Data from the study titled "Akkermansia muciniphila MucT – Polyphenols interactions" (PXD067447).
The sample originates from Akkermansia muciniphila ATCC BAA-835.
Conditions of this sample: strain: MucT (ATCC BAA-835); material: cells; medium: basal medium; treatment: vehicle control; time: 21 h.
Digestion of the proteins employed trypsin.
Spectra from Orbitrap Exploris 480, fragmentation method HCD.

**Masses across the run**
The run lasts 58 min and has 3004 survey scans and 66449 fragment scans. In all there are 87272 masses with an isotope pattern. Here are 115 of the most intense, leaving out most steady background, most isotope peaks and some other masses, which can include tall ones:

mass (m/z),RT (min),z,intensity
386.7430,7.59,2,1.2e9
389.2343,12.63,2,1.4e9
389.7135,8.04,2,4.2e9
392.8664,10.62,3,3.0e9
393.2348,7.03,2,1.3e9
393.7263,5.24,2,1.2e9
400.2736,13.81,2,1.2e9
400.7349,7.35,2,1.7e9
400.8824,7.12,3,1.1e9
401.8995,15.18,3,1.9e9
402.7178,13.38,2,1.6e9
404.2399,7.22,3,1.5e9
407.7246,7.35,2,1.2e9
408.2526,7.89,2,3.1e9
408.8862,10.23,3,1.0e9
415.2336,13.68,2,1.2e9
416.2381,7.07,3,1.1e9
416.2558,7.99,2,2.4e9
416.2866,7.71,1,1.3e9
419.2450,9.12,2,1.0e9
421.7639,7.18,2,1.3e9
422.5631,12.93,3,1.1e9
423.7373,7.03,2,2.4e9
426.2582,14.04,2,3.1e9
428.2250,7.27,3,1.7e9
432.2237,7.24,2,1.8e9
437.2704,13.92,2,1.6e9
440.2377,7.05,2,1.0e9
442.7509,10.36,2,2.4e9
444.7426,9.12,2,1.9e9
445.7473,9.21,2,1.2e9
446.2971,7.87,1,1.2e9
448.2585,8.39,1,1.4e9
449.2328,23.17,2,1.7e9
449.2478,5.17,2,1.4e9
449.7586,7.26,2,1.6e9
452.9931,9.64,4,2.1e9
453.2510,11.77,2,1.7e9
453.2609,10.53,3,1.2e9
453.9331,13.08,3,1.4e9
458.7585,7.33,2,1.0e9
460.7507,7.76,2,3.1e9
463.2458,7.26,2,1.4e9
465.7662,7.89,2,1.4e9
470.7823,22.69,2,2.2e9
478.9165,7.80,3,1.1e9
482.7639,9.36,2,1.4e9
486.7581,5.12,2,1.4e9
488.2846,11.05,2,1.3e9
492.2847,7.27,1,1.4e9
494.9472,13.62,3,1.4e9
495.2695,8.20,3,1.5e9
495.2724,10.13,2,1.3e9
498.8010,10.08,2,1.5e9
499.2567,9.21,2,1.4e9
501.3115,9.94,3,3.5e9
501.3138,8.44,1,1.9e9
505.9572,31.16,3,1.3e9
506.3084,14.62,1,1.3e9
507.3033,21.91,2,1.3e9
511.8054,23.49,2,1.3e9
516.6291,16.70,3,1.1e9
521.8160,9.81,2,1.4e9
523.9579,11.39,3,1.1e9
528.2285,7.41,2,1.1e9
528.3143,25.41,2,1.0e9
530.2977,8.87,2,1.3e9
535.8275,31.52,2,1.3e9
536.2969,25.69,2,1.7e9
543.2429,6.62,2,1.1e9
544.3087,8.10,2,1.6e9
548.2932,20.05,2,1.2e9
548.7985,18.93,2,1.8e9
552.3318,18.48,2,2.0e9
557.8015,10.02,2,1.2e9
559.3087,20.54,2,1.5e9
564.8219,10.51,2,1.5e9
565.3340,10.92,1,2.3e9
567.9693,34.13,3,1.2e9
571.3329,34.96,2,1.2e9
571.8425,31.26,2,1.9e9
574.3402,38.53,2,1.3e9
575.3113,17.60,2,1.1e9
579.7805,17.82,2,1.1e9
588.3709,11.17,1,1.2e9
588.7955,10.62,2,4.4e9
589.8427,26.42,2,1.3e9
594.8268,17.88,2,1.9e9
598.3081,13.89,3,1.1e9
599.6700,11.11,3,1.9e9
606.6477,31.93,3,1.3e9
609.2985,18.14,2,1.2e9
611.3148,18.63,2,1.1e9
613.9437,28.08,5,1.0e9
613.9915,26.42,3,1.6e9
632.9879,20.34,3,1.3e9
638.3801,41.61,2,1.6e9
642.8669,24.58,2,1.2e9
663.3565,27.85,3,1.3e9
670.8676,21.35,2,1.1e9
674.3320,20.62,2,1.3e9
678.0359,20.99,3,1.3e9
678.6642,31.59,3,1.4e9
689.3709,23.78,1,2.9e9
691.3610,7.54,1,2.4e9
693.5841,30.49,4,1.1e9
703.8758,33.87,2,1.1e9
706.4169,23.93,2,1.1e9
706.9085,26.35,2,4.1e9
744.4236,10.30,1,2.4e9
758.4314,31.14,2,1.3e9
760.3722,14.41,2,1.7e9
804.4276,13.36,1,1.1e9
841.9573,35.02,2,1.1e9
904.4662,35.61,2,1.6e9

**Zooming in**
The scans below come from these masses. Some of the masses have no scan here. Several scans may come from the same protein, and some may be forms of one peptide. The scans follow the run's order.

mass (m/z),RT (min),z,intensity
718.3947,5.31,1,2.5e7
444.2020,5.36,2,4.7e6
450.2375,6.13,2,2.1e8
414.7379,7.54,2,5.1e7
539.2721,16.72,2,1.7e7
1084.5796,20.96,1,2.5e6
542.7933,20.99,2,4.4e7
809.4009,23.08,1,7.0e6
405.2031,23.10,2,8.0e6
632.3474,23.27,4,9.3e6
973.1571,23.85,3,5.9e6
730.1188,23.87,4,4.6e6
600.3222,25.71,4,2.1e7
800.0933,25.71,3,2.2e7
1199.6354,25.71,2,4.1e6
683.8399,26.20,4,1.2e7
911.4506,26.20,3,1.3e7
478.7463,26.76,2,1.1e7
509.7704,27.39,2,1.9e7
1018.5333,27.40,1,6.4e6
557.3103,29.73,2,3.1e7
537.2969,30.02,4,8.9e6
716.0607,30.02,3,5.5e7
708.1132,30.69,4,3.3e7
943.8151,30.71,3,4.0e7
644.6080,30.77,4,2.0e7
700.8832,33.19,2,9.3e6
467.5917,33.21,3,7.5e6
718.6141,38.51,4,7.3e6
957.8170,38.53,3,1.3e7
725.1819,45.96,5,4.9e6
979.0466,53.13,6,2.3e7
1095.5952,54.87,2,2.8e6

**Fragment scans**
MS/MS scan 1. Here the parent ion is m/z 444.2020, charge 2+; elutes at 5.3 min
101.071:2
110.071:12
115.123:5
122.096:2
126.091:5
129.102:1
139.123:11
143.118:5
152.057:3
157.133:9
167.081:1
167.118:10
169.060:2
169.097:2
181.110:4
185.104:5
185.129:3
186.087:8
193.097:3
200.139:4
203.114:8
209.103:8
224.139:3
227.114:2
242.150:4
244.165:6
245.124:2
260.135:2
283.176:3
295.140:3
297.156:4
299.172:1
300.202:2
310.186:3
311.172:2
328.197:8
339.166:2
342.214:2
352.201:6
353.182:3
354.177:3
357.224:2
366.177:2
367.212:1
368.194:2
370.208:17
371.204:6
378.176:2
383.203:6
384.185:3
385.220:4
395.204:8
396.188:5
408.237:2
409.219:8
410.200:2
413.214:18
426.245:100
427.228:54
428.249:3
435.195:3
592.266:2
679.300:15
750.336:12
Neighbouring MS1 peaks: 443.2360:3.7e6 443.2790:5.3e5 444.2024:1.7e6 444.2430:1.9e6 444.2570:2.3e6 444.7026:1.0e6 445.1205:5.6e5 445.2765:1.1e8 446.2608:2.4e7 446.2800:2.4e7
Top hit: HASSSGARD 90%
Ion assignments: 110.071 H immonium; 181.110 a2; 209.103 b2; 435.195 p-H2O++; 592.266 y6; 679.300 y7; 750.336 y8

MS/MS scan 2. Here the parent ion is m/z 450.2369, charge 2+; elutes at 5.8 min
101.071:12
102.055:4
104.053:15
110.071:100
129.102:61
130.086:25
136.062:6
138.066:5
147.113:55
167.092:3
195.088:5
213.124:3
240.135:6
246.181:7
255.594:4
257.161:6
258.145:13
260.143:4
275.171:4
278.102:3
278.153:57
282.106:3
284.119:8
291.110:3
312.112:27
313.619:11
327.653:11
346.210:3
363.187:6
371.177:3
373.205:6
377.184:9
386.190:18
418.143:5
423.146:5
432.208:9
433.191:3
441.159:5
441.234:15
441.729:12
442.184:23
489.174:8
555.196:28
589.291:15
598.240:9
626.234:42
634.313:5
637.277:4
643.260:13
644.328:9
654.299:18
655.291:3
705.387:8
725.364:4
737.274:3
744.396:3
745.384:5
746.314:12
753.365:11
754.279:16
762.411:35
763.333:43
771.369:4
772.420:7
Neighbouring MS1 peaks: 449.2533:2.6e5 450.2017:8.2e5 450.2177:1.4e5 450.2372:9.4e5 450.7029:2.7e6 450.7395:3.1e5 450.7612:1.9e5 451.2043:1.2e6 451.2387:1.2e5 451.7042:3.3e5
Top hit: HGSRSEVK 95%
Ion assignments: 102.055 E immonium; 110.071 H immonium; 129.102 y1-H2O; 130.086 y1-NH3; 147.113 y1; 167.092 a2; 195.088 b2; 246.181 y2; 327.653 b6++; 377.184 b7++; 441.234 p-H2O++; 441.729 p-NH3++; 637.277 b6-NH3; 654.299 b6; 705.387 y6; 744.396 y7-H2O; 745.384 y7-NH3; 753.365 b7; 762.411 y7

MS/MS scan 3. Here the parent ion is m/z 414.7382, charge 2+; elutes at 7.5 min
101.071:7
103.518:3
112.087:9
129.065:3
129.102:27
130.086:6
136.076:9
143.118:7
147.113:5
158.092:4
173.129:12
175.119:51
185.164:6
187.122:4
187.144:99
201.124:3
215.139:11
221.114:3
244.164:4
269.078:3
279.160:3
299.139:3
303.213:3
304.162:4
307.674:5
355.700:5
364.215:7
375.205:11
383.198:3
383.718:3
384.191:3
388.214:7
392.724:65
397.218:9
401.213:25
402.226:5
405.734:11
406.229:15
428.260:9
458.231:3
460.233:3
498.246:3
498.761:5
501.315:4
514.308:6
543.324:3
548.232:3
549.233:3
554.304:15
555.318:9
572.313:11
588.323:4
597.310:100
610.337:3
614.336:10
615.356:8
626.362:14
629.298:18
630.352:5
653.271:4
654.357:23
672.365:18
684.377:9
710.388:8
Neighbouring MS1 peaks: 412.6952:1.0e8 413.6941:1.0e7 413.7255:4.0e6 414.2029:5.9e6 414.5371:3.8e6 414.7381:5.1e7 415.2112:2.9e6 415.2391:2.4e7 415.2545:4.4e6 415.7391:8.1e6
Top hit: TIGRPER 99%
Ion assignments: 112.087 R-NH3 immonium; 158.092 y1-NH3; 175.119 y1; 187.144 a2; 215.139 b2; 244.164 a3; 279.160 y4++; 304.162 y2; 307.674 y5++; 355.700 y6-NH3++; 364.215 y6++; 383.198 y3-H2O; 384.191 y3-NH3; 401.213 y3; 405.734 p-H2O++; 406.229 p-NH3++; 428.260 b4; 597.310 y5-NH3; 614.336 y5; 626.362 a6; 654.357 b6; 710.388 y6-NH3

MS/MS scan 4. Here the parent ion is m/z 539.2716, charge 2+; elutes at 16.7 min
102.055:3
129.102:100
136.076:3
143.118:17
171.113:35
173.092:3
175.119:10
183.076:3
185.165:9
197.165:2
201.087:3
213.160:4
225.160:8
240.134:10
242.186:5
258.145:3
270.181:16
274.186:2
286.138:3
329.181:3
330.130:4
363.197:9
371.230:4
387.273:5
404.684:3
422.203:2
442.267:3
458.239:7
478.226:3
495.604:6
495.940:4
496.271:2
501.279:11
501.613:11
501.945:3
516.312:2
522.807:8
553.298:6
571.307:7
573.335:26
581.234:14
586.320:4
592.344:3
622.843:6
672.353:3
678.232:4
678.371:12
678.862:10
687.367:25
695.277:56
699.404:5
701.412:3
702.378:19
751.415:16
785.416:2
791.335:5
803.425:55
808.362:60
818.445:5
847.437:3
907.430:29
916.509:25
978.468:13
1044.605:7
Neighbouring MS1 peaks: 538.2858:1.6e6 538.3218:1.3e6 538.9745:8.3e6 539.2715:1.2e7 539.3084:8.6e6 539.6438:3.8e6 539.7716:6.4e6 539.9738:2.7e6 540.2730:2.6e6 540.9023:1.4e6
Top hit: VAVLNCDSTR 99%
Ion assignments: 143.118 a2; 171.113 b2; 175.119 y1; 242.186 a3; 270.181 b3; 363.197 y3; 404.684 y7++; 478.226 y4; 581.234 y5; 695.277 y6; 791.335 y7-NH3; 808.362 y7; 907.430 y8; 978.468 y9
Probable second peptide in the scan: IKEAEKITEGELVR (3+), giving 274.186 y2; 371.230 b3; 387.273 y3; 442.267 b4; 516.312 y4; 571.307 b5; 573.335 y5; 699.404 b6; 702.378 y6; 803.425 y7; 916.509 y8; 1044.605 y9

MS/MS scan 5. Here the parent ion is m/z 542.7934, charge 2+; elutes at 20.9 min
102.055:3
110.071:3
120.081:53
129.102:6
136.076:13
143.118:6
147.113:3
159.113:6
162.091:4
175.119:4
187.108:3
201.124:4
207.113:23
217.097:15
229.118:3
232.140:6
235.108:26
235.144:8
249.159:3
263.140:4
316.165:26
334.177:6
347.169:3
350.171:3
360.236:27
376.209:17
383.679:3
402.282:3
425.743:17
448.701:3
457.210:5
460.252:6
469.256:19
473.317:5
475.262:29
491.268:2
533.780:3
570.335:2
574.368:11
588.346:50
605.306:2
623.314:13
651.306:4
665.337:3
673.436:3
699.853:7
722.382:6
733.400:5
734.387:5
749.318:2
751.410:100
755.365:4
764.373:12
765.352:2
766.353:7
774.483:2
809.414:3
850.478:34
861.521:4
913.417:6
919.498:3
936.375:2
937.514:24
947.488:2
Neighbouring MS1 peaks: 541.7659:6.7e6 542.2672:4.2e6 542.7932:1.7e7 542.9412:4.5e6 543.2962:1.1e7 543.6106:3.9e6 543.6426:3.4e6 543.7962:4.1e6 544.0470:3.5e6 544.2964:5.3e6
Top hit: FSVYLDGRK 99%
Ion assignments: 120.081 F immonium; 129.102 y1-H2O; 136.076 Y immonium; 147.113 y1; 159.113 internal-SV-CO; 187.108 internal-SV; 201.124 internal-LD-CO; 207.113 a2; 217.097 b2-H2O; 229.118 internal-LD; 235.108 b2; 235.144 internal-VY-CO; 263.140 internal-VY; 316.165 b3-H2O; 334.177 b3; 350.171 internal-SVY; 360.236 y3; 376.209 y6++; 425.743 y7++; 460.252 y8-H2O++; 469.256 y8++; 475.262 y4; 570.335 y5-H2O; 588.346 y5; 733.400 y6-H2O; 734.387 y6-NH3; 751.410 y6; 850.478 y7; 919.498 y8-H2O; 937.514 y8

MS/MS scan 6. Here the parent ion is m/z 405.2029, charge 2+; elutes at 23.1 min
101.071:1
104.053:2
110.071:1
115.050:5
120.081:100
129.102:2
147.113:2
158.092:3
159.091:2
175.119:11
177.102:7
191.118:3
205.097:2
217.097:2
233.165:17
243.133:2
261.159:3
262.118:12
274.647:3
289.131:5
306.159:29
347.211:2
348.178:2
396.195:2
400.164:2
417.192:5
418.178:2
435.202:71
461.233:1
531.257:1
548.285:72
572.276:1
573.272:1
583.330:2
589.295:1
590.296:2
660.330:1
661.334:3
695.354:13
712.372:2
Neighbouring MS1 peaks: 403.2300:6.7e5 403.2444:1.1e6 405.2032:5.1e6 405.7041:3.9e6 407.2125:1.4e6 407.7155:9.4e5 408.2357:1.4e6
Top hit: GGFIEMR 99%
Ion assignments: 104.053 M immonium; 115.050 b2; 120.081 F immonium; 158.092 y1-NH3; 175.119 y1; 177.102 internal-GF-CO; 205.097 internal-GF; 233.165 internal-FI-CO; 243.133 internal-IE; 261.159 internal-FI; 262.118 b3; 274.647 y4++; 289.131 y2-NH3; 306.159 y2; 348.178 y5++; 396.195 p-H2O++; 417.192 y3-H2O; 418.178 y3-NH3; 435.202 y3; 531.257 y4-NH3; 548.285 y4; 695.354 y5

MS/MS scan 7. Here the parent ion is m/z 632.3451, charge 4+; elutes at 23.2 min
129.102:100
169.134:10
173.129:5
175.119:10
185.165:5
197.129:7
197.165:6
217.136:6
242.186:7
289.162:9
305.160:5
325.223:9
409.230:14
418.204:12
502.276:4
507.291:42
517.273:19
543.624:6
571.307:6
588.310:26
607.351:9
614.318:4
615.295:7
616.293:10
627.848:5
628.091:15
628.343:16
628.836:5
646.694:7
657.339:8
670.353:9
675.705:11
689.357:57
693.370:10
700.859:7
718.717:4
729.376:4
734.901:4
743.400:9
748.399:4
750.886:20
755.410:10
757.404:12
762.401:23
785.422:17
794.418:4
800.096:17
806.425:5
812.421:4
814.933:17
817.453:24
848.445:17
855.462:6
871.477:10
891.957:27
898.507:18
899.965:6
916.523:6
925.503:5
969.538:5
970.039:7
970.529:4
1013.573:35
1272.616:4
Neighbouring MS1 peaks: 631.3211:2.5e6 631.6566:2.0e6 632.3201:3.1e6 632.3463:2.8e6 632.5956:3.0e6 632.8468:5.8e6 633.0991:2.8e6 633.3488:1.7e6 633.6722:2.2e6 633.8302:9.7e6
Top hit: KLMESPVLKDGDSIPVKTAVEGGR 99%
Ion assignments: 169.134 internal-PV-CO; 175.119 y1; 197.129 internal-PV; 242.186 b2; 289.162 y3; 325.223 internal-PVK; 409.230 y8++; 418.204 y4; 507.291 y10++; 517.273 y5; 543.624 y16+++; 588.310 y6; 607.351 y12++; 627.848 p-H2O++++; 628.091 p-NH3++++; 628.343 p-NH3++++ isotope; 646.694 y19+++; 657.339 b12++; 675.705 y20+++; 689.357 y7; 693.370 y14++; 700.859 b13++; 718.717 y21+++; 748.399 b14-H2O++; 750.886 y15++; 757.404 b14++; 762.401 y22+++; 785.422 b7; 800.096 y23+++; 806.425 y16-NH3++; 814.933 y16++; 817.453 y8; 855.462 b16++; 871.477 y17++; 898.507 b8; 916.523 y9; 969.538 y19++; 970.039 b18++; 1013.573 y10

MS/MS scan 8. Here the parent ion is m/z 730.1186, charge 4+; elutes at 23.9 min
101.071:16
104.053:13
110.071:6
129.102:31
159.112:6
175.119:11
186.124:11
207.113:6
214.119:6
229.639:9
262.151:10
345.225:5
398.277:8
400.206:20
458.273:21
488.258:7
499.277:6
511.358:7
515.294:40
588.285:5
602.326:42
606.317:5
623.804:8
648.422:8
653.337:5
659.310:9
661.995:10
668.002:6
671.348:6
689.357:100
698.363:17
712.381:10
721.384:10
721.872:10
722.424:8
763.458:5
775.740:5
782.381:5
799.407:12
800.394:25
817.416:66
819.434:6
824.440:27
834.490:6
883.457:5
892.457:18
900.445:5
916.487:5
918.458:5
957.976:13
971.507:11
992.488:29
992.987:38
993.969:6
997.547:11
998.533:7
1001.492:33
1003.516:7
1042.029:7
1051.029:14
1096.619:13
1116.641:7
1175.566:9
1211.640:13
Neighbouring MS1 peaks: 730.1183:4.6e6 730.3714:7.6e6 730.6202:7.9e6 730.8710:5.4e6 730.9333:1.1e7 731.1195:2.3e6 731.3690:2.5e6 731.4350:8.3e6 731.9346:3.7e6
Top hit: GKLVIHDAYVDKPMSEMSVQSSGPVSR 99%
Ion assignments: 101.071 Q immonium; 104.053 M immonium; 110.071 H immonium; 175.119 y1; 186.124 b2; 229.639 y4++; 262.151 y2; 398.277 b4; 400.206 y8-H2O++; 458.273 y4; 499.277 b9++; 511.358 b5; 515.294 y5; 602.326 y6; 648.422 b6; 668.002 b18+++; 671.348 y7-H2O; 689.357 y7; 799.407 y8-H2O; 800.394 y8-NH3; 817.416 y8; 834.490 b8; 883.457 b16-H2O++; 892.457 b16++; 916.487 y9; 957.976 b17++; 992.488 b18-H2O++; 992.987 b18-NH3++; 997.547 b9; 1001.492 b18++; 1003.516 y10; 1042.029 b19-H2O++; 1051.029 b19++; 1096.619 b10; 1211.640 b11

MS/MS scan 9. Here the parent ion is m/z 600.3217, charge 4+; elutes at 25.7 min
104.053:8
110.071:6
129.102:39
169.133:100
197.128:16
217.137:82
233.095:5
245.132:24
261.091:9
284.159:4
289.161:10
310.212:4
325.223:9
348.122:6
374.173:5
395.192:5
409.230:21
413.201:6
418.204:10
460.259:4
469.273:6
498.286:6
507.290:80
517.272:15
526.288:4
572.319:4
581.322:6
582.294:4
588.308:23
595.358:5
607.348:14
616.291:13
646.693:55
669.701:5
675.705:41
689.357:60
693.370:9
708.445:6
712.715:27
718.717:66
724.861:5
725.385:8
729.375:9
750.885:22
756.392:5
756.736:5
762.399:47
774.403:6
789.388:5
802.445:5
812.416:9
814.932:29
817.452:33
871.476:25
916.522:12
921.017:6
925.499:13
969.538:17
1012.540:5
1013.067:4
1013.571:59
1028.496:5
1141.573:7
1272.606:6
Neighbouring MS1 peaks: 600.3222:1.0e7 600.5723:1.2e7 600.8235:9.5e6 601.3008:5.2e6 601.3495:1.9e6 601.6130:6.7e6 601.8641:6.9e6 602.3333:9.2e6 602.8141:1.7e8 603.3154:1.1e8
Relative to scan 7, this peptide measures about 128.09 Da lighter. The peaks in common include scan 7's y15++, y16++, y17++, y19++, y19+++, y20+++, y21+++ and y22+++.
Top hit: LMESPVLKDGDSIPVKTAVEGGR 99%
Ion assignments: 104.053 M immonium; 169.133 internal-PV-CO; 197.128 internal-PV; 217.137 a2; 233.095 internal-ME-CO; 245.132 b2; 261.091 internal-ME; 284.159 internal-SPV; 289.161 y3; 310.212 internal-PVL; 325.223 internal-PVK; 348.122 internal-MES; 374.173 b3; 409.230 y8++; 413.201 internal-ESPV; 418.204 y4; 498.286 y10-H2O++; 507.290 y10++; 517.272 y5; 581.322 y17+++; 588.308 y6; 607.348 y12++; 646.693 y19+++; 675.705 y20+++; 689.357 y7; 693.370 y14++; 718.717 y21+++; 750.885 y15++; 762.399 y22+++; 814.932 y16++; 817.452 y8; 871.476 y17++; 916.522 y9; 921.017 y18++; 969.538 y19++; 1013.571 y10; 1272.606 b12

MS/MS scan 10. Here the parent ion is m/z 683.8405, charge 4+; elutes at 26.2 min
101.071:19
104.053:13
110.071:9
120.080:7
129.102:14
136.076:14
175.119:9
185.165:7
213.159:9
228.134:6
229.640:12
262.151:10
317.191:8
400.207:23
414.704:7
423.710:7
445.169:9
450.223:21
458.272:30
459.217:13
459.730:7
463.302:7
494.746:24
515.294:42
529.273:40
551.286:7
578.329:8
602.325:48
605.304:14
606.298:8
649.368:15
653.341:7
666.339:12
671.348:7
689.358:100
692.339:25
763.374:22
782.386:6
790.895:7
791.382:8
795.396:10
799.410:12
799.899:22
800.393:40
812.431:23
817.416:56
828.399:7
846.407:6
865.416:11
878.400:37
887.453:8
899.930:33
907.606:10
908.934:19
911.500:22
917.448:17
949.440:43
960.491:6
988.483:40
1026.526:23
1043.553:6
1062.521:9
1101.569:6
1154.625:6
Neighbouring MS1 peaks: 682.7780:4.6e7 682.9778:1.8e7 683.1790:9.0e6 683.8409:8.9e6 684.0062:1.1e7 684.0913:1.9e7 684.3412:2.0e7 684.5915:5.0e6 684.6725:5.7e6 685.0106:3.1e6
Relative to scan 8, this peptide measures about 185.11 Da lighter. The peaks in common include scan 8's y1, y2, y4, y4++, y5, y6, y7 and y8. Moved by the same mass: scan 8's b4 to 213.159 (b2 here), b6 to 463.302 (b4 here), b8 to 649.368 (b6 here), b9 to 812.431 (b7 here), b10 to 911.500 (b8 here).
Top hit: LVIHDAYVDKPMSEMSVQSSGPVSR 99%
Ion assignments: 101.071 Q immonium; 104.053 M immonium; 110.071 H immonium; 136.076 Y immonium; 175.119 y1; 185.165 a2; 213.159 b2; 228.134 internal-VQ; 229.640 y4++; 262.151 y2; 400.207 y8-H2O++; 458.272 y4; 463.302 b4; 515.294 y5; 578.329 b5; 602.325 y6; 606.298 b16+++; 649.368 b6; 671.348 y7-H2O; 689.358 y7; 790.895 b14-H2O++; 791.382 b22+++; 799.410 y8-H2O; 799.899 b14++; 800.393 y8-NH3; 812.431 b7; 817.416 y8; 865.416 b15++; 899.930 b16-H2O++; 908.934 b16++; 911.500 b8; 1026.526 b9; 1154.625 b10
Probable second peptide in the scan: LRDGYPGSAALADAYPDAAR (3+), giving 317.191 y3; 529.273 y5; 605.304 b5; 692.339 y6; 763.374 y7; 846.407 b8; 878.400 y8; 917.448 b9; 949.440 y9; 988.483 b10; 1062.521 y10; 1101.569 b11

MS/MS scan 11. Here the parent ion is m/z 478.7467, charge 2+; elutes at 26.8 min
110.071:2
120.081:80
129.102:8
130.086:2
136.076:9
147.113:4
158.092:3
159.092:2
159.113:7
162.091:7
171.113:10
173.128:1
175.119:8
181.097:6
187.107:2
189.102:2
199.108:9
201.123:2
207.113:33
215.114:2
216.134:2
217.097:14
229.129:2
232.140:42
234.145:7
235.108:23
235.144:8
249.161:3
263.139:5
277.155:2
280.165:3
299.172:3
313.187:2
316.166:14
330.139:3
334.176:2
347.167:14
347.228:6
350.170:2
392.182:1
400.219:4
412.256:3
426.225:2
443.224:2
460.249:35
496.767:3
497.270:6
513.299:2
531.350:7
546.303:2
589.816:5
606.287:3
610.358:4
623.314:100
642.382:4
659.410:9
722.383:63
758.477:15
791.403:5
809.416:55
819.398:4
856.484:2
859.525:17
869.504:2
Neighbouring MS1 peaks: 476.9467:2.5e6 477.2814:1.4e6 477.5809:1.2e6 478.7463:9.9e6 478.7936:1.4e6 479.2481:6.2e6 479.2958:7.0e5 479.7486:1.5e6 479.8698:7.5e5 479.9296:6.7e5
Against scan 5, this peptide measures about 128.09 Da lighter. Shared peaks include scan 5's b2 and b3. Moved by the same mass: scan 5's y3 to 232.140 (y2 here), y4 to 347.167 (y3 here), y5 to 460.249 (y4 here), y6 to 623.314 (y5 here), y7 to 722.383 (y6 here).
Top hit: FSVYLDGR 99%
Ion assignments: 120.081 F immonium; 136.076 Y immonium; 158.092 y1-NH3; 159.113 internal-SV-CO; 175.119 y1; 187.107 internal-SV; 207.113 a2; 215.114 y2-NH3; 217.097 b2-H2O; 232.140 y2; 235.108 b2; 235.144 internal-VY-CO; 249.161 internal-YL-CO; 263.139 internal-VY; 277.155 internal-YL; 316.166 b3-H2O; 330.139 y3-NH3; 334.176 b3; 347.167 y3; 350.170 internal-SVY; 392.182 internal-YLD; 443.224 y4-NH3; 460.249 y4; 606.287 y5-NH3; 623.314 y5; 722.383 y6; 791.403 y7-H2O; 809.416 y7

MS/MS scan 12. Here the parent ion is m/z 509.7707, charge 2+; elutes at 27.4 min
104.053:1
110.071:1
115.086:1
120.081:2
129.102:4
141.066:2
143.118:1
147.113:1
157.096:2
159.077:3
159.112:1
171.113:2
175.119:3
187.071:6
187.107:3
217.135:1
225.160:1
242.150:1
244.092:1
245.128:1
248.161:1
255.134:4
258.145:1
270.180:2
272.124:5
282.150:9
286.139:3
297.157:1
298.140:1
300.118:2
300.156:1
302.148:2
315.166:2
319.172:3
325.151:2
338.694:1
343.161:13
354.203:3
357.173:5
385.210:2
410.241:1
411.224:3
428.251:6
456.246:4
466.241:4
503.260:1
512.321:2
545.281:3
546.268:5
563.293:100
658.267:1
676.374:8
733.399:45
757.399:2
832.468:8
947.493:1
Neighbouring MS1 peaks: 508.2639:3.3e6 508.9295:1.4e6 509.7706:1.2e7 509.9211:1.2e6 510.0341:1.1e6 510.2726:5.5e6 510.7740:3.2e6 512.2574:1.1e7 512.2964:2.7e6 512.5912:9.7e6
Top hit: ADVGLPFGSR 99%
Ion assignments: 120.081 F immonium; 129.102 internal-VG-CO; 143.118 internal-GL-CO; 157.096 internal-VG; 159.077 a2; 171.113 internal-GL; 175.119 y1; 187.071 b2; 217.135 internal-PF-CO; 245.128 internal-PF; 258.145 a3; 270.180 internal-VGL; 272.124 internal-DVG; 282.150 y5++; 286.139 b3; 302.148 y3-NH3; 315.166 a4; 319.172 y3; 325.151 b4-H2O; 338.694 y6++; 343.161 b4; 385.210 internal-DVGL; 428.251 a5; 456.246 b5; 466.241 y4; 545.281 y5-H2O; 546.268 y5-NH3; 563.293 y5; 676.374 y6; 733.399 y7; 832.468 y8; 947.493 y9

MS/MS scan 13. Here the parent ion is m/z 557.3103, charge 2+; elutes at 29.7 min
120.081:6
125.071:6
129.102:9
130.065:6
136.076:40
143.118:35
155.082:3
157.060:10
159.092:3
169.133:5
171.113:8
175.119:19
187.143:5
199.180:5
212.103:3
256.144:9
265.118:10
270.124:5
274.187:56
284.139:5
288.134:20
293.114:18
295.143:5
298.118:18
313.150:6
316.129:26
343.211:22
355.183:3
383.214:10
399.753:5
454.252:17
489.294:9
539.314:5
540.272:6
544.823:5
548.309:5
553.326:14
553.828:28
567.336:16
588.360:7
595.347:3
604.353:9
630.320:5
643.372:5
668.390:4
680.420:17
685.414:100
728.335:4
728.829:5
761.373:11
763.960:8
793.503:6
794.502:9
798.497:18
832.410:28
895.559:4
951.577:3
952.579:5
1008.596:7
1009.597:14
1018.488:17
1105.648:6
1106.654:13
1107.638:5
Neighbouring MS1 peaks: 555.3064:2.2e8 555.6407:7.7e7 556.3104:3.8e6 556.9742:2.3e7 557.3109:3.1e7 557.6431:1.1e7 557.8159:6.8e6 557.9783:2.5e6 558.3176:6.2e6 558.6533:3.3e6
Top hit: EWLPVWKR 90%
Ion assignments: 159.092 W immonium; 175.119 y1; 288.134 a2; 298.118 b2-H2O; 316.129 b2; 343.211 y5++; 399.753 y6++; 489.294 y3; 548.309 p-H2O++; 588.360 y4; 668.390 y5-NH3; 685.414 y5; 798.497 y6
Probable second peptide in the scan: GIYETPGGTILLAAHR (3+), giving 171.113 b2; 383.214 y3; 454.252 y4; 567.336 y5; 680.420 y6; 793.503 y7; 951.577 y9; 1008.596 y10; 1105.648 y11

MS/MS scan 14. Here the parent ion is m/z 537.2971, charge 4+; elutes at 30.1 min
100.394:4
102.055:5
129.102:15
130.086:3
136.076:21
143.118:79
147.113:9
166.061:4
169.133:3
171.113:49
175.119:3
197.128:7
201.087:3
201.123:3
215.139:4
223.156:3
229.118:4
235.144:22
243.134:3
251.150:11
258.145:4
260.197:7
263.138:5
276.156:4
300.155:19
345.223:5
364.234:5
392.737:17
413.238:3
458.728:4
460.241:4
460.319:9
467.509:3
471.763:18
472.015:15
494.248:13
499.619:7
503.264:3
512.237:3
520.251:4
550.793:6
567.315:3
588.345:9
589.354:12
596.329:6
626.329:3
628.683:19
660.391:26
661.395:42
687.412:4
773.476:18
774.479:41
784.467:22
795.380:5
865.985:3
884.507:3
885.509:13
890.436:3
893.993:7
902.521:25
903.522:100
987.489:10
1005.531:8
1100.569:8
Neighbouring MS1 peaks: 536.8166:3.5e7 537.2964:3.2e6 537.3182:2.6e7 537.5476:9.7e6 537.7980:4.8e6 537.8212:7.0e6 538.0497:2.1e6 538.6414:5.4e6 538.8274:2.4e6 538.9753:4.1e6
Top hit: YVPGSFERLEAIPVKDGLR 90%
Ion assignments: 102.055 E immonium; 136.076 Y immonium; 175.119 y1; 235.144 a2; 263.138 b2; 345.223 y3; 392.737 y7++; 471.763 y17++++; 472.015 y17++++ isotope; 588.345 y5; 596.329 y16+++; 628.683 y17+++; 687.412 y6; 784.467 y7; 893.993 y16++
Probable second peptide in the scan: AVELAESILK (2+), giving 147.113 y1; 171.113 b2; 260.197 y2; 300.155 b3; 413.238 b4; 589.354 y5; 660.391 y6; 773.476 y7; 902.521 y8

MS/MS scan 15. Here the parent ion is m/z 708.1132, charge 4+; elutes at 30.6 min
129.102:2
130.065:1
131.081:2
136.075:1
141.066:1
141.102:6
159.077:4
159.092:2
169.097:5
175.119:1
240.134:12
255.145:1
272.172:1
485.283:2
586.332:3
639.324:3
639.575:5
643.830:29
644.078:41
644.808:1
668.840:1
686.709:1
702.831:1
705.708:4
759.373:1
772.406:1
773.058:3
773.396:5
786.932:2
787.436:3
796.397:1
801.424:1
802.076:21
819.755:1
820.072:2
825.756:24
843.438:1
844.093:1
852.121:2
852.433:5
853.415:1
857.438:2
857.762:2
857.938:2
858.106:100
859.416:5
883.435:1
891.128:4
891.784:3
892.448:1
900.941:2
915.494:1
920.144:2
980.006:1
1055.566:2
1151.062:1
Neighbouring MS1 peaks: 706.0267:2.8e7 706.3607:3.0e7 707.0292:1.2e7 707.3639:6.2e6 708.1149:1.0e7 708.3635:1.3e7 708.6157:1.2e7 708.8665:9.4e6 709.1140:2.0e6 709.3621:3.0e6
Top hit: ASVPASSDREGAEFTRLPVSWTVNPR 99%
Ion assignments: 131.081 a2; 141.066 b2-H2O; 141.102 internal-PA-CO; 159.077 b2; 159.092 W immonium; 169.097 internal-PA; 175.119 y1; 240.134 b3-H2O; 255.145 y2-NH3; 272.172 y2; 485.283 y4; 586.332 y5; 643.830 y23++++; 644.078 y23++++ isotope; 702.831 b14++; 705.708 y18+++; 772.406 y6; 773.058 y20+++; 773.396 y20+++ isotope; 786.932 y13++; 787.436 y13++ isotope; 802.076 y21+++; 825.756 y22+++; 853.415 b24+++; 858.106 y23+++; 891.128 y24+++; 915.494 y16++; 920.144 y25+++; 980.006 y17++; 1055.566 y9

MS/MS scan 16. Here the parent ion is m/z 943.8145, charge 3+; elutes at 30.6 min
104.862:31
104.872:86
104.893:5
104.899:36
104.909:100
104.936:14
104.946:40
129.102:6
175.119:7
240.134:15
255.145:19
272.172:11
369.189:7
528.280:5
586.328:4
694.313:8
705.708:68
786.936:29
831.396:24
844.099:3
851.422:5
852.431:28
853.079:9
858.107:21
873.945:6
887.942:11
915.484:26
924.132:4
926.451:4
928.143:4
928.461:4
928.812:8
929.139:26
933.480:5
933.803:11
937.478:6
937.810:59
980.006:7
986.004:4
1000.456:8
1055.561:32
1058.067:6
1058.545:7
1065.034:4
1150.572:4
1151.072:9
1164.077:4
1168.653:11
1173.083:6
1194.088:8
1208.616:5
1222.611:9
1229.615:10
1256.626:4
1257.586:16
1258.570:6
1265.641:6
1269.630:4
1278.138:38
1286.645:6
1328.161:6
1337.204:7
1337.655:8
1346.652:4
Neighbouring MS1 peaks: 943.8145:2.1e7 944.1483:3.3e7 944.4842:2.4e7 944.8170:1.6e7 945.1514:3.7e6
Same neutral mass as scan 15, in a different charge state and at about the same time. The peaks in common include scan 15's y1, y2, y5, y9, y13++, y16++, y17++ and y23+++.
Top hit: ASVPASSDREGAEFTRLPVSWTVNPR 99%
Ion assignments: 175.119 y1; 240.134 b3-H2O; 255.145 y2-NH3; 272.172 y2; 369.189 y3-NH3; 528.280 y9++; 586.328 y5; 694.313 b14-NH3++; 786.936 y13++; 831.396 b16++; 858.107 y23+++; 887.942 b17++; 915.484 y16++; 937.810 p-H2O+++; 980.006 y17++; 986.004 b19++; 1055.561 y9; 1150.572 y20-NH3++; 1151.072 y20-NH3++ isotope; 1164.077 b22-H2O++; 1168.653 y10; 1173.083 b22++; 1194.088 y21-NH3++; 1222.611 b23++; 1229.615 y22-NH3++; 1278.138 y23-NH3++; 1286.645 y23++; 1328.161 b25++

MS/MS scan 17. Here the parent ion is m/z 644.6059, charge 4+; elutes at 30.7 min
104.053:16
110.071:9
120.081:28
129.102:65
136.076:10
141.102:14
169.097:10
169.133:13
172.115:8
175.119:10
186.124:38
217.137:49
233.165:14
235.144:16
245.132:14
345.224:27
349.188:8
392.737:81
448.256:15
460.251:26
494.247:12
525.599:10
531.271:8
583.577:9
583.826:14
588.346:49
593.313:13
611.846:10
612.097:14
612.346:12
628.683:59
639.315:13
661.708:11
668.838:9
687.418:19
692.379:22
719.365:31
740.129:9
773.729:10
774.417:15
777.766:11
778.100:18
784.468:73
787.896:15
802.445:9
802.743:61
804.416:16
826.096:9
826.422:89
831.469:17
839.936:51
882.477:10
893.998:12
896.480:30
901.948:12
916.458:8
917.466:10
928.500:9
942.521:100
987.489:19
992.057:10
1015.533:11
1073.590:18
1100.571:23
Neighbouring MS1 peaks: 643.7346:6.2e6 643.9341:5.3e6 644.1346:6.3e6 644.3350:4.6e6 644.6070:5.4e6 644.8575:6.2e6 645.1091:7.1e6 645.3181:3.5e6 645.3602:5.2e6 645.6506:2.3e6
Against scan 14, the neutral mass is about 429.24 Da heavier. The peaks in common include scan 14's y1, y3, y5, y6, y7, y7++, y16++ and y17+++. Shifted by that mass: scan 14's b2 to 692.379 (b6 here).
Top hit: MLGKYVPGSFERLEAIPVKDGLR 75%; alternatively MIGKYVPGSFERLEAIPVKDGLR 20%
These differ only by I and L, which have the same mass.
Ion assignments under the best match: 104.053 M immonium; 120.081 F immonium; 136.076 Y immonium; 175.119 y1; 186.124 internal-GK; 217.137 a2; 245.132 b2; 345.224 y3; 349.188 internal-GKY; 392.737 y7++; 448.256 internal-GKYV; 460.251 y4; 583.577 y21++++; 583.826 y21++++ isotope; 588.346 y5; 593.313 b5; 611.846 y22++++; 612.097 y22++++ isotope; 612.346 y22++++ 2nd isotope; 628.683 y17+++; 661.708 y18+++; 687.418 y6; 692.379 b6; 777.766 y21+++; 778.100 y21+++ isotope; 784.468 y7; 804.416 b14++; 839.936 b15++; 893.998 y16++; 896.480 b16++; 916.458 b9-NH3; 942.521 y17++; 992.057 y18++; 1073.590 y19++

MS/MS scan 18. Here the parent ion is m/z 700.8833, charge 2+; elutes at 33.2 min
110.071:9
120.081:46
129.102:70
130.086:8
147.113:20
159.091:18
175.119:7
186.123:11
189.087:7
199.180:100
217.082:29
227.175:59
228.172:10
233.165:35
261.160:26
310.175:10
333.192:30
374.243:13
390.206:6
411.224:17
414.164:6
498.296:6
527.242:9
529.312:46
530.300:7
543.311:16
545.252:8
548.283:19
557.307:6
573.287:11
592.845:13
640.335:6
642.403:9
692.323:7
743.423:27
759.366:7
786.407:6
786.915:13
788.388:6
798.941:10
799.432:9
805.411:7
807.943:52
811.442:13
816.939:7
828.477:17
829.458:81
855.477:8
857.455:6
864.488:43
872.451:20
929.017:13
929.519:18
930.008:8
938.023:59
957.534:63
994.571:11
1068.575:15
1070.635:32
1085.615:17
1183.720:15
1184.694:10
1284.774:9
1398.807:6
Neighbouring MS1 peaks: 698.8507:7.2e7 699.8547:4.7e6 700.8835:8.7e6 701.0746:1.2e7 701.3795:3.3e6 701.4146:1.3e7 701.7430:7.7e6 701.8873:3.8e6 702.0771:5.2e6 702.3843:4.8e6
Top hit: SEVKEWLPVWK 99%
Ion assignments: 129.102 y1-H2O; 130.086 y1-NH3; 147.113 y1; 159.091 W immonium; 189.087 a2; 217.082 b2; 333.192 y2; 529.312 y4; 543.311 y8++; 557.307 internal-KEWL; 573.287 b5; 592.845 y9++; 642.403 y5; 759.366 b6; 828.477 y6; 872.451 b7; 1068.575 b9; 1085.615 y8; 1184.694 y9
Probable second peptide in the scan: ILFLESNTLLKPAIHTYK (3+), giving 227.175 b2; 310.175 y2; 374.243 b3; 411.224 y3; 548.283 y4; 829.458 y7; 1070.635 y9; 1183.720 y10; 1284.774 y11; 1398.807 y12

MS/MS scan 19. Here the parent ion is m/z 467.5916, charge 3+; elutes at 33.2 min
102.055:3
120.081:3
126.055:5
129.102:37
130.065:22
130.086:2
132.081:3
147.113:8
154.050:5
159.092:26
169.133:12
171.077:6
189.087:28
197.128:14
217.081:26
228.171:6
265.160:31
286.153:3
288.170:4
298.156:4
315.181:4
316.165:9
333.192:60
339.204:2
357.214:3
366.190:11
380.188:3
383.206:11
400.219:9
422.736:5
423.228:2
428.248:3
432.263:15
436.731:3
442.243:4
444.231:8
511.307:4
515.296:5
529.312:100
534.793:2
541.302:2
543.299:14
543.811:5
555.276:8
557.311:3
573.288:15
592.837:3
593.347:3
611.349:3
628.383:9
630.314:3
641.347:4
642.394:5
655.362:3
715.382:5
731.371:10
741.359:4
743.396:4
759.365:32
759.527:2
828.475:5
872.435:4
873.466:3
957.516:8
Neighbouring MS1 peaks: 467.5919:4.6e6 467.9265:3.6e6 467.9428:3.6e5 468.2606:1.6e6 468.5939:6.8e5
Same neutral mass as scan 18, in a different charge state and at about the same time. Shared peaks include scan 18's b5, b6, y1, y2, y4, y5, y6 and y9++.
Top hit: SEVKEWLPVWK 99%
Ion assignments: 102.055 E immonium; 129.102 y1-H2O; 130.086 y1-NH3; 147.113 y1; 159.092 W immonium; 169.133 internal-PV-CO; 189.087 a2; 197.128 internal-PV; 217.081 b2; 228.171 internal-VK; 265.160 y4++; 286.153 internal-VW; 315.181 y2-H2O; 316.165 y2-NH3; 333.192 y2; 339.204 internal-EVK-H2O; 357.214 internal-EVK; 380.188 b6++; 383.206 internal-PVW; 432.263 y3; 436.731 b7++; 529.312 y4; 534.793 b9++; 555.276 b5-H2O; 557.311 internal-KEWL; 573.288 b5; 592.837 y9++; 642.394 y5; 731.371 a6; 741.359 b6-H2O; 759.365 b6; 828.475 y6; 957.516 y7

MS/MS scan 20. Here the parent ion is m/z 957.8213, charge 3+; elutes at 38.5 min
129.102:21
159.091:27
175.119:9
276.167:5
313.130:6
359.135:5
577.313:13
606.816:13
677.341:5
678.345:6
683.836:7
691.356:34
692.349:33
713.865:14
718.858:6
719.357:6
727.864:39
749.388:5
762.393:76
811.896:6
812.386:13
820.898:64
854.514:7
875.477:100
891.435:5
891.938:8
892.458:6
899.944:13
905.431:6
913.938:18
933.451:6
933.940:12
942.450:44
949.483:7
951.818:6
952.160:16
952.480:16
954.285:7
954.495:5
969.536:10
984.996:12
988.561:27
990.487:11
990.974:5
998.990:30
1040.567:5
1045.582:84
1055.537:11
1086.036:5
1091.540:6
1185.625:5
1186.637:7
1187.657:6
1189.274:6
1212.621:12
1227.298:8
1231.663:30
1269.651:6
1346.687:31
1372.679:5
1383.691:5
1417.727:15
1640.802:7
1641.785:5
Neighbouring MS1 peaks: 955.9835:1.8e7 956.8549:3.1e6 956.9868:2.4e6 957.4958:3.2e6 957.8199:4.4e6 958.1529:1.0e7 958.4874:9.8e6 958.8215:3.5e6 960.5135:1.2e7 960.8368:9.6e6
Top hit: KLEIRVDDAGDGNAADWGIIANGMLTR 99%
Ion assignments: 159.091 W immonium; 175.119 y1; 276.167 y2; 359.135 internal-DWG; 577.313 y5; 606.816 b11++; 683.836 b13-NH3++; 691.356 y6; 692.349 b13++; 718.858 b14-H2O++; 719.357 b14-NH3++; 727.864 b14++; 762.393 y7; 811.896 b16-H2O++; 812.386 b16-NH3++; 820.898 b16++; 854.514 b7; 875.477 y8; 905.431 b17-NH3++; 913.938 b17++; 933.451 b18-H2O++; 933.940 b18-NH3++; 942.450 b18++; 951.818 p-H2O+++; 952.160 p-H2O+++ isotope; 969.536 b8; 988.561 y9; 998.990 b19++; 1040.567 b9; 1045.582 y10; 1055.537 b20++; 1212.621 b11; 1231.663 y11; 1269.651 b12; 1346.687 y12; 1383.691 b13; 1417.727 y13; 1640.802 b16

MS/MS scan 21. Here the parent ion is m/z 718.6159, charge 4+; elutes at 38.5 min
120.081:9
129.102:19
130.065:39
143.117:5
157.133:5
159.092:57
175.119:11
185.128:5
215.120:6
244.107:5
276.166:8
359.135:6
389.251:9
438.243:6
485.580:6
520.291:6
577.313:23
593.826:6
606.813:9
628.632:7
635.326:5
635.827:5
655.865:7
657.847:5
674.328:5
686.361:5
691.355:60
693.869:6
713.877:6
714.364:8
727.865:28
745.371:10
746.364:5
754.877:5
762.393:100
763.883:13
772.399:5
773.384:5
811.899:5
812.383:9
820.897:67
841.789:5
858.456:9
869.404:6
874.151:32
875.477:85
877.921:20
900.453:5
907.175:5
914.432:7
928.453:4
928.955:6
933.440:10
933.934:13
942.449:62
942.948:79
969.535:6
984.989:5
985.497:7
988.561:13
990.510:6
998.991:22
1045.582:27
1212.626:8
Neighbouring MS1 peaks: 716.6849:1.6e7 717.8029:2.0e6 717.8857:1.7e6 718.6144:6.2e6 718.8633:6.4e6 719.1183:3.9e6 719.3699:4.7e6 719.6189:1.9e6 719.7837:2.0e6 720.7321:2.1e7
Same neutral mass as scan 20, at another charge and at about the same time. Recurring here: scan 20's y1, y2, y5, y6, y7, y8, y9 and y10.
Top hit: KLEIRVDDAGDGNAADWGIIANGMLTR 99%
Ion assignments: 157.133 internal-IA-CO; 159.092 W immonium; 175.119 y1; 185.128 internal-IA; 244.107 internal-WG; 276.166 y2; 359.135 internal-DWG; 389.251 y3; 438.243 y8++; 485.580 b14+++; 520.291 y4; 577.313 y5; 606.813 b11++; 628.632 b18+++; 635.326 b12++; 635.827 b12++ isotope; 674.328 y6-NH3; 691.355 y6; 714.364 p-NH3++++; 727.865 b14++; 745.371 y7-NH3; 754.877 b15-NH3++; 762.393 y7; 811.899 b16-H2O++; 812.383 b16-NH3++; 820.897 b16++; 858.456 y8-NH3; 875.477 y8; 933.440 b18-H2O++; 933.934 b18-NH3++; 942.449 b18++; 942.948 y19-H2O++; 969.535 b8; 988.561 y9; 998.991 b19++; 1045.582 y10; 1212.626 b11

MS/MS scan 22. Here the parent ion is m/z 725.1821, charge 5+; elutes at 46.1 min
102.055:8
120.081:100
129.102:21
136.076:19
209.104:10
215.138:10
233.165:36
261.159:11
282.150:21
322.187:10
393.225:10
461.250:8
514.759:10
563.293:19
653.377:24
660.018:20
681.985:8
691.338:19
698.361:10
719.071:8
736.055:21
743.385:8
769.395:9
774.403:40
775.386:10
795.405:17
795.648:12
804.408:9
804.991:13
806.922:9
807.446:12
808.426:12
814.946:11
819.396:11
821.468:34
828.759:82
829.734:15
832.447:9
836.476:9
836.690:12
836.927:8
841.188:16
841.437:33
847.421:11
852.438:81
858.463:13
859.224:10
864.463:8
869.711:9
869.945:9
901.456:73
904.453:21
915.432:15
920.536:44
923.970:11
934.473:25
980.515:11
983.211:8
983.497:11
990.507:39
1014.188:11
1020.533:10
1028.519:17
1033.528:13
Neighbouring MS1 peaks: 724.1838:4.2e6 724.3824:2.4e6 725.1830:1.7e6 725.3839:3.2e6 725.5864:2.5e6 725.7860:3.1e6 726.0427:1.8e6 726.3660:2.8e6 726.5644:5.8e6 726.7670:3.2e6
Top hit: FILAHAPAVFAYDLDGRWKEFRADVGLPFGSR 90%
Ion assignments: 102.055 E immonium; 120.081 F immonium; 136.076 Y immonium; 209.104 internal-AH; 233.165 a2; 261.159 b2; 282.150 y5++; 322.187 internal-LAH; 393.225 internal-LAHA; 563.293 y5; 653.377 b6; 660.018 y17+++; 698.361 y18+++; 736.055 y19+++; 774.403 y20+++; 821.468 b8; 828.759 y21+++; 852.438 y22+++; 901.456 y23+++; 920.536 b9; 934.473 y24+++; 980.515 y17-H2O++; 990.507 y26+++; 1014.188 y27+++; 1020.533 b27+++

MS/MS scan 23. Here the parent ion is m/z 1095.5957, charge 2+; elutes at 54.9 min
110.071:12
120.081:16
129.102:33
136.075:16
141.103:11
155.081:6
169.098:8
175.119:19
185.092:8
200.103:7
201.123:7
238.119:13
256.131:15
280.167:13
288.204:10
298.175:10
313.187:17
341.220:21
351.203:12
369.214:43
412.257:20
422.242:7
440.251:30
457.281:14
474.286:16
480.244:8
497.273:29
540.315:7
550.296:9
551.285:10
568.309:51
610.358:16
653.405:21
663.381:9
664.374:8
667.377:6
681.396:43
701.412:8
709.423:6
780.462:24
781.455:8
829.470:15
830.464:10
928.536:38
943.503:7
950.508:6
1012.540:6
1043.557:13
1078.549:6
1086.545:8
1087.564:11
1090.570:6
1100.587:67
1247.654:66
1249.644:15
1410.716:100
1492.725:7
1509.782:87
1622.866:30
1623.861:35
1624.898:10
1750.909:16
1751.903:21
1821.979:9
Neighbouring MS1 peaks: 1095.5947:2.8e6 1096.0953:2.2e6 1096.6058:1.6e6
Top hit: APSLAQIVYFGDVQNLWIR 99%
Ion assignments: 120.081 F immonium; 136.075 Y immonium; 141.103 a2; 169.098 b2; 175.119 y1; 185.092 internal-PS; 200.103 internal-AQ; 201.123 internal-SL; 238.119 b3-H2O; 256.131 b3; 280.167 internal-PSL-H2O; 288.204 y2; 298.175 internal-PSL; 313.187 internal-LAQ; 341.220 a4; 351.203 b4-H2O; 369.214 b4; 412.257 a5; 422.242 b5-H2O; 440.251 b5; 474.286 y3; 497.273 internal-PSLAQ; 540.315 a6; 550.296 b6-H2O; 551.285 b6-NH3; 568.309 b6; 610.358 internal-PSLAQI; 663.381 b7-H2O; 664.374 b7-NH3; 681.396 b7; 701.412 y5; 780.462 b8; 829.470 y6; 928.536 y7; 1043.557 y8; 1100.587 y9; 1247.654 y10; 1410.716 y11; 1509.782 y12; 1622.866 y13; 1623.861 y13 isotope; 1750.909 y14; 1751.903 y14 isotope; 1821.979 y15

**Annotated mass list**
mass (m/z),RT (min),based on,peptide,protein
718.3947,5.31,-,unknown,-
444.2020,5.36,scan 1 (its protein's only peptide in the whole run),HASSSGARD,4Fe-4S ferredoxin-type domain-containing protein (B2UNG6) (rests on one peptide)
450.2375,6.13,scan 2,HGSRSEVK,Glycosyl hydrolase family 98 putative carbohydrate binding module (B2UKY7)
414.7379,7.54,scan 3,TIGRPER,Glycosyl hydrolase family 98 putative carbohydrate binding module (B2UKY7)
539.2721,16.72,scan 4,VAVLNCDSTR,Glycosyl hydrolase family 98 putative carbohydrate binding module (B2UKY7)
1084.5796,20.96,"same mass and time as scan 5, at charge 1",FSVYLDGRK,Glycosyl hydrolase family 98 putative carbohydrate binding module (B2UKY7)
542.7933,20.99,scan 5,FSVYLDGRK,Glycosyl hydrolase family 98 putative carbohydrate binding module (B2UKY7)
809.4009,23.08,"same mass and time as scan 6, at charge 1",GGFIEMR,Glycosyl hydrolase family 98 putative carbohydrate binding module (B2UKY7)
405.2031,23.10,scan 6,GGFIEMR,Glycosyl hydrolase family 98 putative carbohydrate binding module (B2UKY7)
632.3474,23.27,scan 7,KLMESPVLKDGDSIPVKTAVEGGR,Glycosyl hydrolase family 98 putative carbohydrate binding module (B2UKY7)
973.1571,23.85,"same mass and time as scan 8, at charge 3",GKLVIHDAYVDKPMSEMSVQSSGPVSR,Glycosyl hydrolase family 98 putative carbohydrate binding module (B2UKY7)
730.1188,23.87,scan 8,GKLVIHDAYVDKPMSEMSVQSSGPVSR,Glycosyl hydrolase family 98 putative carbohydrate binding module (B2UKY7)
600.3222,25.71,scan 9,LMESPVLKDGDSIPVKTAVEGGR,Glycosyl hydrolase family 98 putative carbohydrate binding module (B2UKY7)
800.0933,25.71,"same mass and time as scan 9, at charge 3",LMESPVLKDGDSIPVKTAVEGGR,Glycosyl hydrolase family 98 putative carbohydrate binding module (B2UKY7)
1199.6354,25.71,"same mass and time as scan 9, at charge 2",LMESPVLKDGDSIPVKTAVEGGR,Glycosyl hydrolase family 98 putative carbohydrate binding module (B2UKY7)
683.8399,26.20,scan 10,LVIHDAYVDKPMSEMSVQSSGPVSR,Glycosyl hydrolase family 98 putative carbohydrate binding module (B2UKY7)
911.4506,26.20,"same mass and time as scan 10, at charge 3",LVIHDAYVDKPMSEMSVQSSGPVSR,Glycosyl hydrolase family 98 putative carbohydrate binding module (B2UKY7)
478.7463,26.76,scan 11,FSVYLDGR,Glycosyl hydrolase family 98 putative carbohydrate binding module (B2UKY7)
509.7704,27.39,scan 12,ADVGLPFGSR,Glycosyl hydrolase family 98 putative carbohydrate binding module (B2UKY7)
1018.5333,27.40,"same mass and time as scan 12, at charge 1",ADVGLPFGSR,Glycosyl hydrolase family 98 putative carbohydrate binding module (B2UKY7)
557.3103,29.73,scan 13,EWLPVWKR,Glycosyl hydrolase family 98 putative carbohydrate binding module (B2UKY7)
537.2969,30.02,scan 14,YVPGSFERLEAIPVKDGLR,Glycosyl hydrolase family 98 putative carbohydrate binding module (B2UKY7)
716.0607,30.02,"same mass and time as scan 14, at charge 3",YVPGSFERLEAIPVKDGLR,Glycosyl hydrolase family 98 putative carbohydrate binding module (B2UKY7)
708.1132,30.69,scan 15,ASVPASSDREGAEFTRLPVSWTVNPR,Glycosyl hydrolase family 98 putative carbohydrate binding module (B2UKY7)
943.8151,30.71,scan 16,ASVPASSDREGAEFTRLPVSWTVNPR,Glycosyl hydrolase family 98 putative carbohydrate binding module (B2UKY7)
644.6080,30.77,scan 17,MLGKYVPGSFERLEAIPVKDGLR (I or L uncertain),Glycosyl hydrolase family 98 putative carbohydrate binding module (B2UKY7)
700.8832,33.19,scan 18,SEVKEWLPVWK,Glycosyl hydrolase family 98 putative carbohydrate binding module (B2UKY7)
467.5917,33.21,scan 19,SEVKEWLPVWK,Glycosyl hydrolase family 98 putative carbohydrate binding module (B2UKY7)
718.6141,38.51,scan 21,KLEIRVDDAGDGNAADWGIIANGMLTR,Glycosyl hydrolase family 98 putative carbohydrate binding module (B2UKY7)
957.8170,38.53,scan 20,KLEIRVDDAGDGNAADWGIIANGMLTR,Glycosyl hydrolase family 98 putative carbohydrate binding module (B2UKY7)
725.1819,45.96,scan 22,FILAHAPAVFAYDLDGRWKEFRADVGLPFGSR,Glycosyl hydrolase family 98 putative carbohydrate binding module (B2UKY7)
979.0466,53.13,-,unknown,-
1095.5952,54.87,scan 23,APSLAQIVYFGDVQNLWIR,Glycosyl hydrolase family 98 putative carbohydrate binding module (B2UKY7)

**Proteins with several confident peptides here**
- Scans 2, 3, 4, 5, 6, 7, 8, 9, 10, 11, 12, 13, 14, 15, 16, 17, 18, 19, 20, 21, 22 and 23: 19 peptides of Glycosyl hydrolase family 98 putative carbohydrate binding module (Amuc_1438, B2UKY7). These scans cover residues 35-60, 139-165, 324-346, 398-414, 430-448, 465-480, 538-576 and 581-639 of its 639 residues.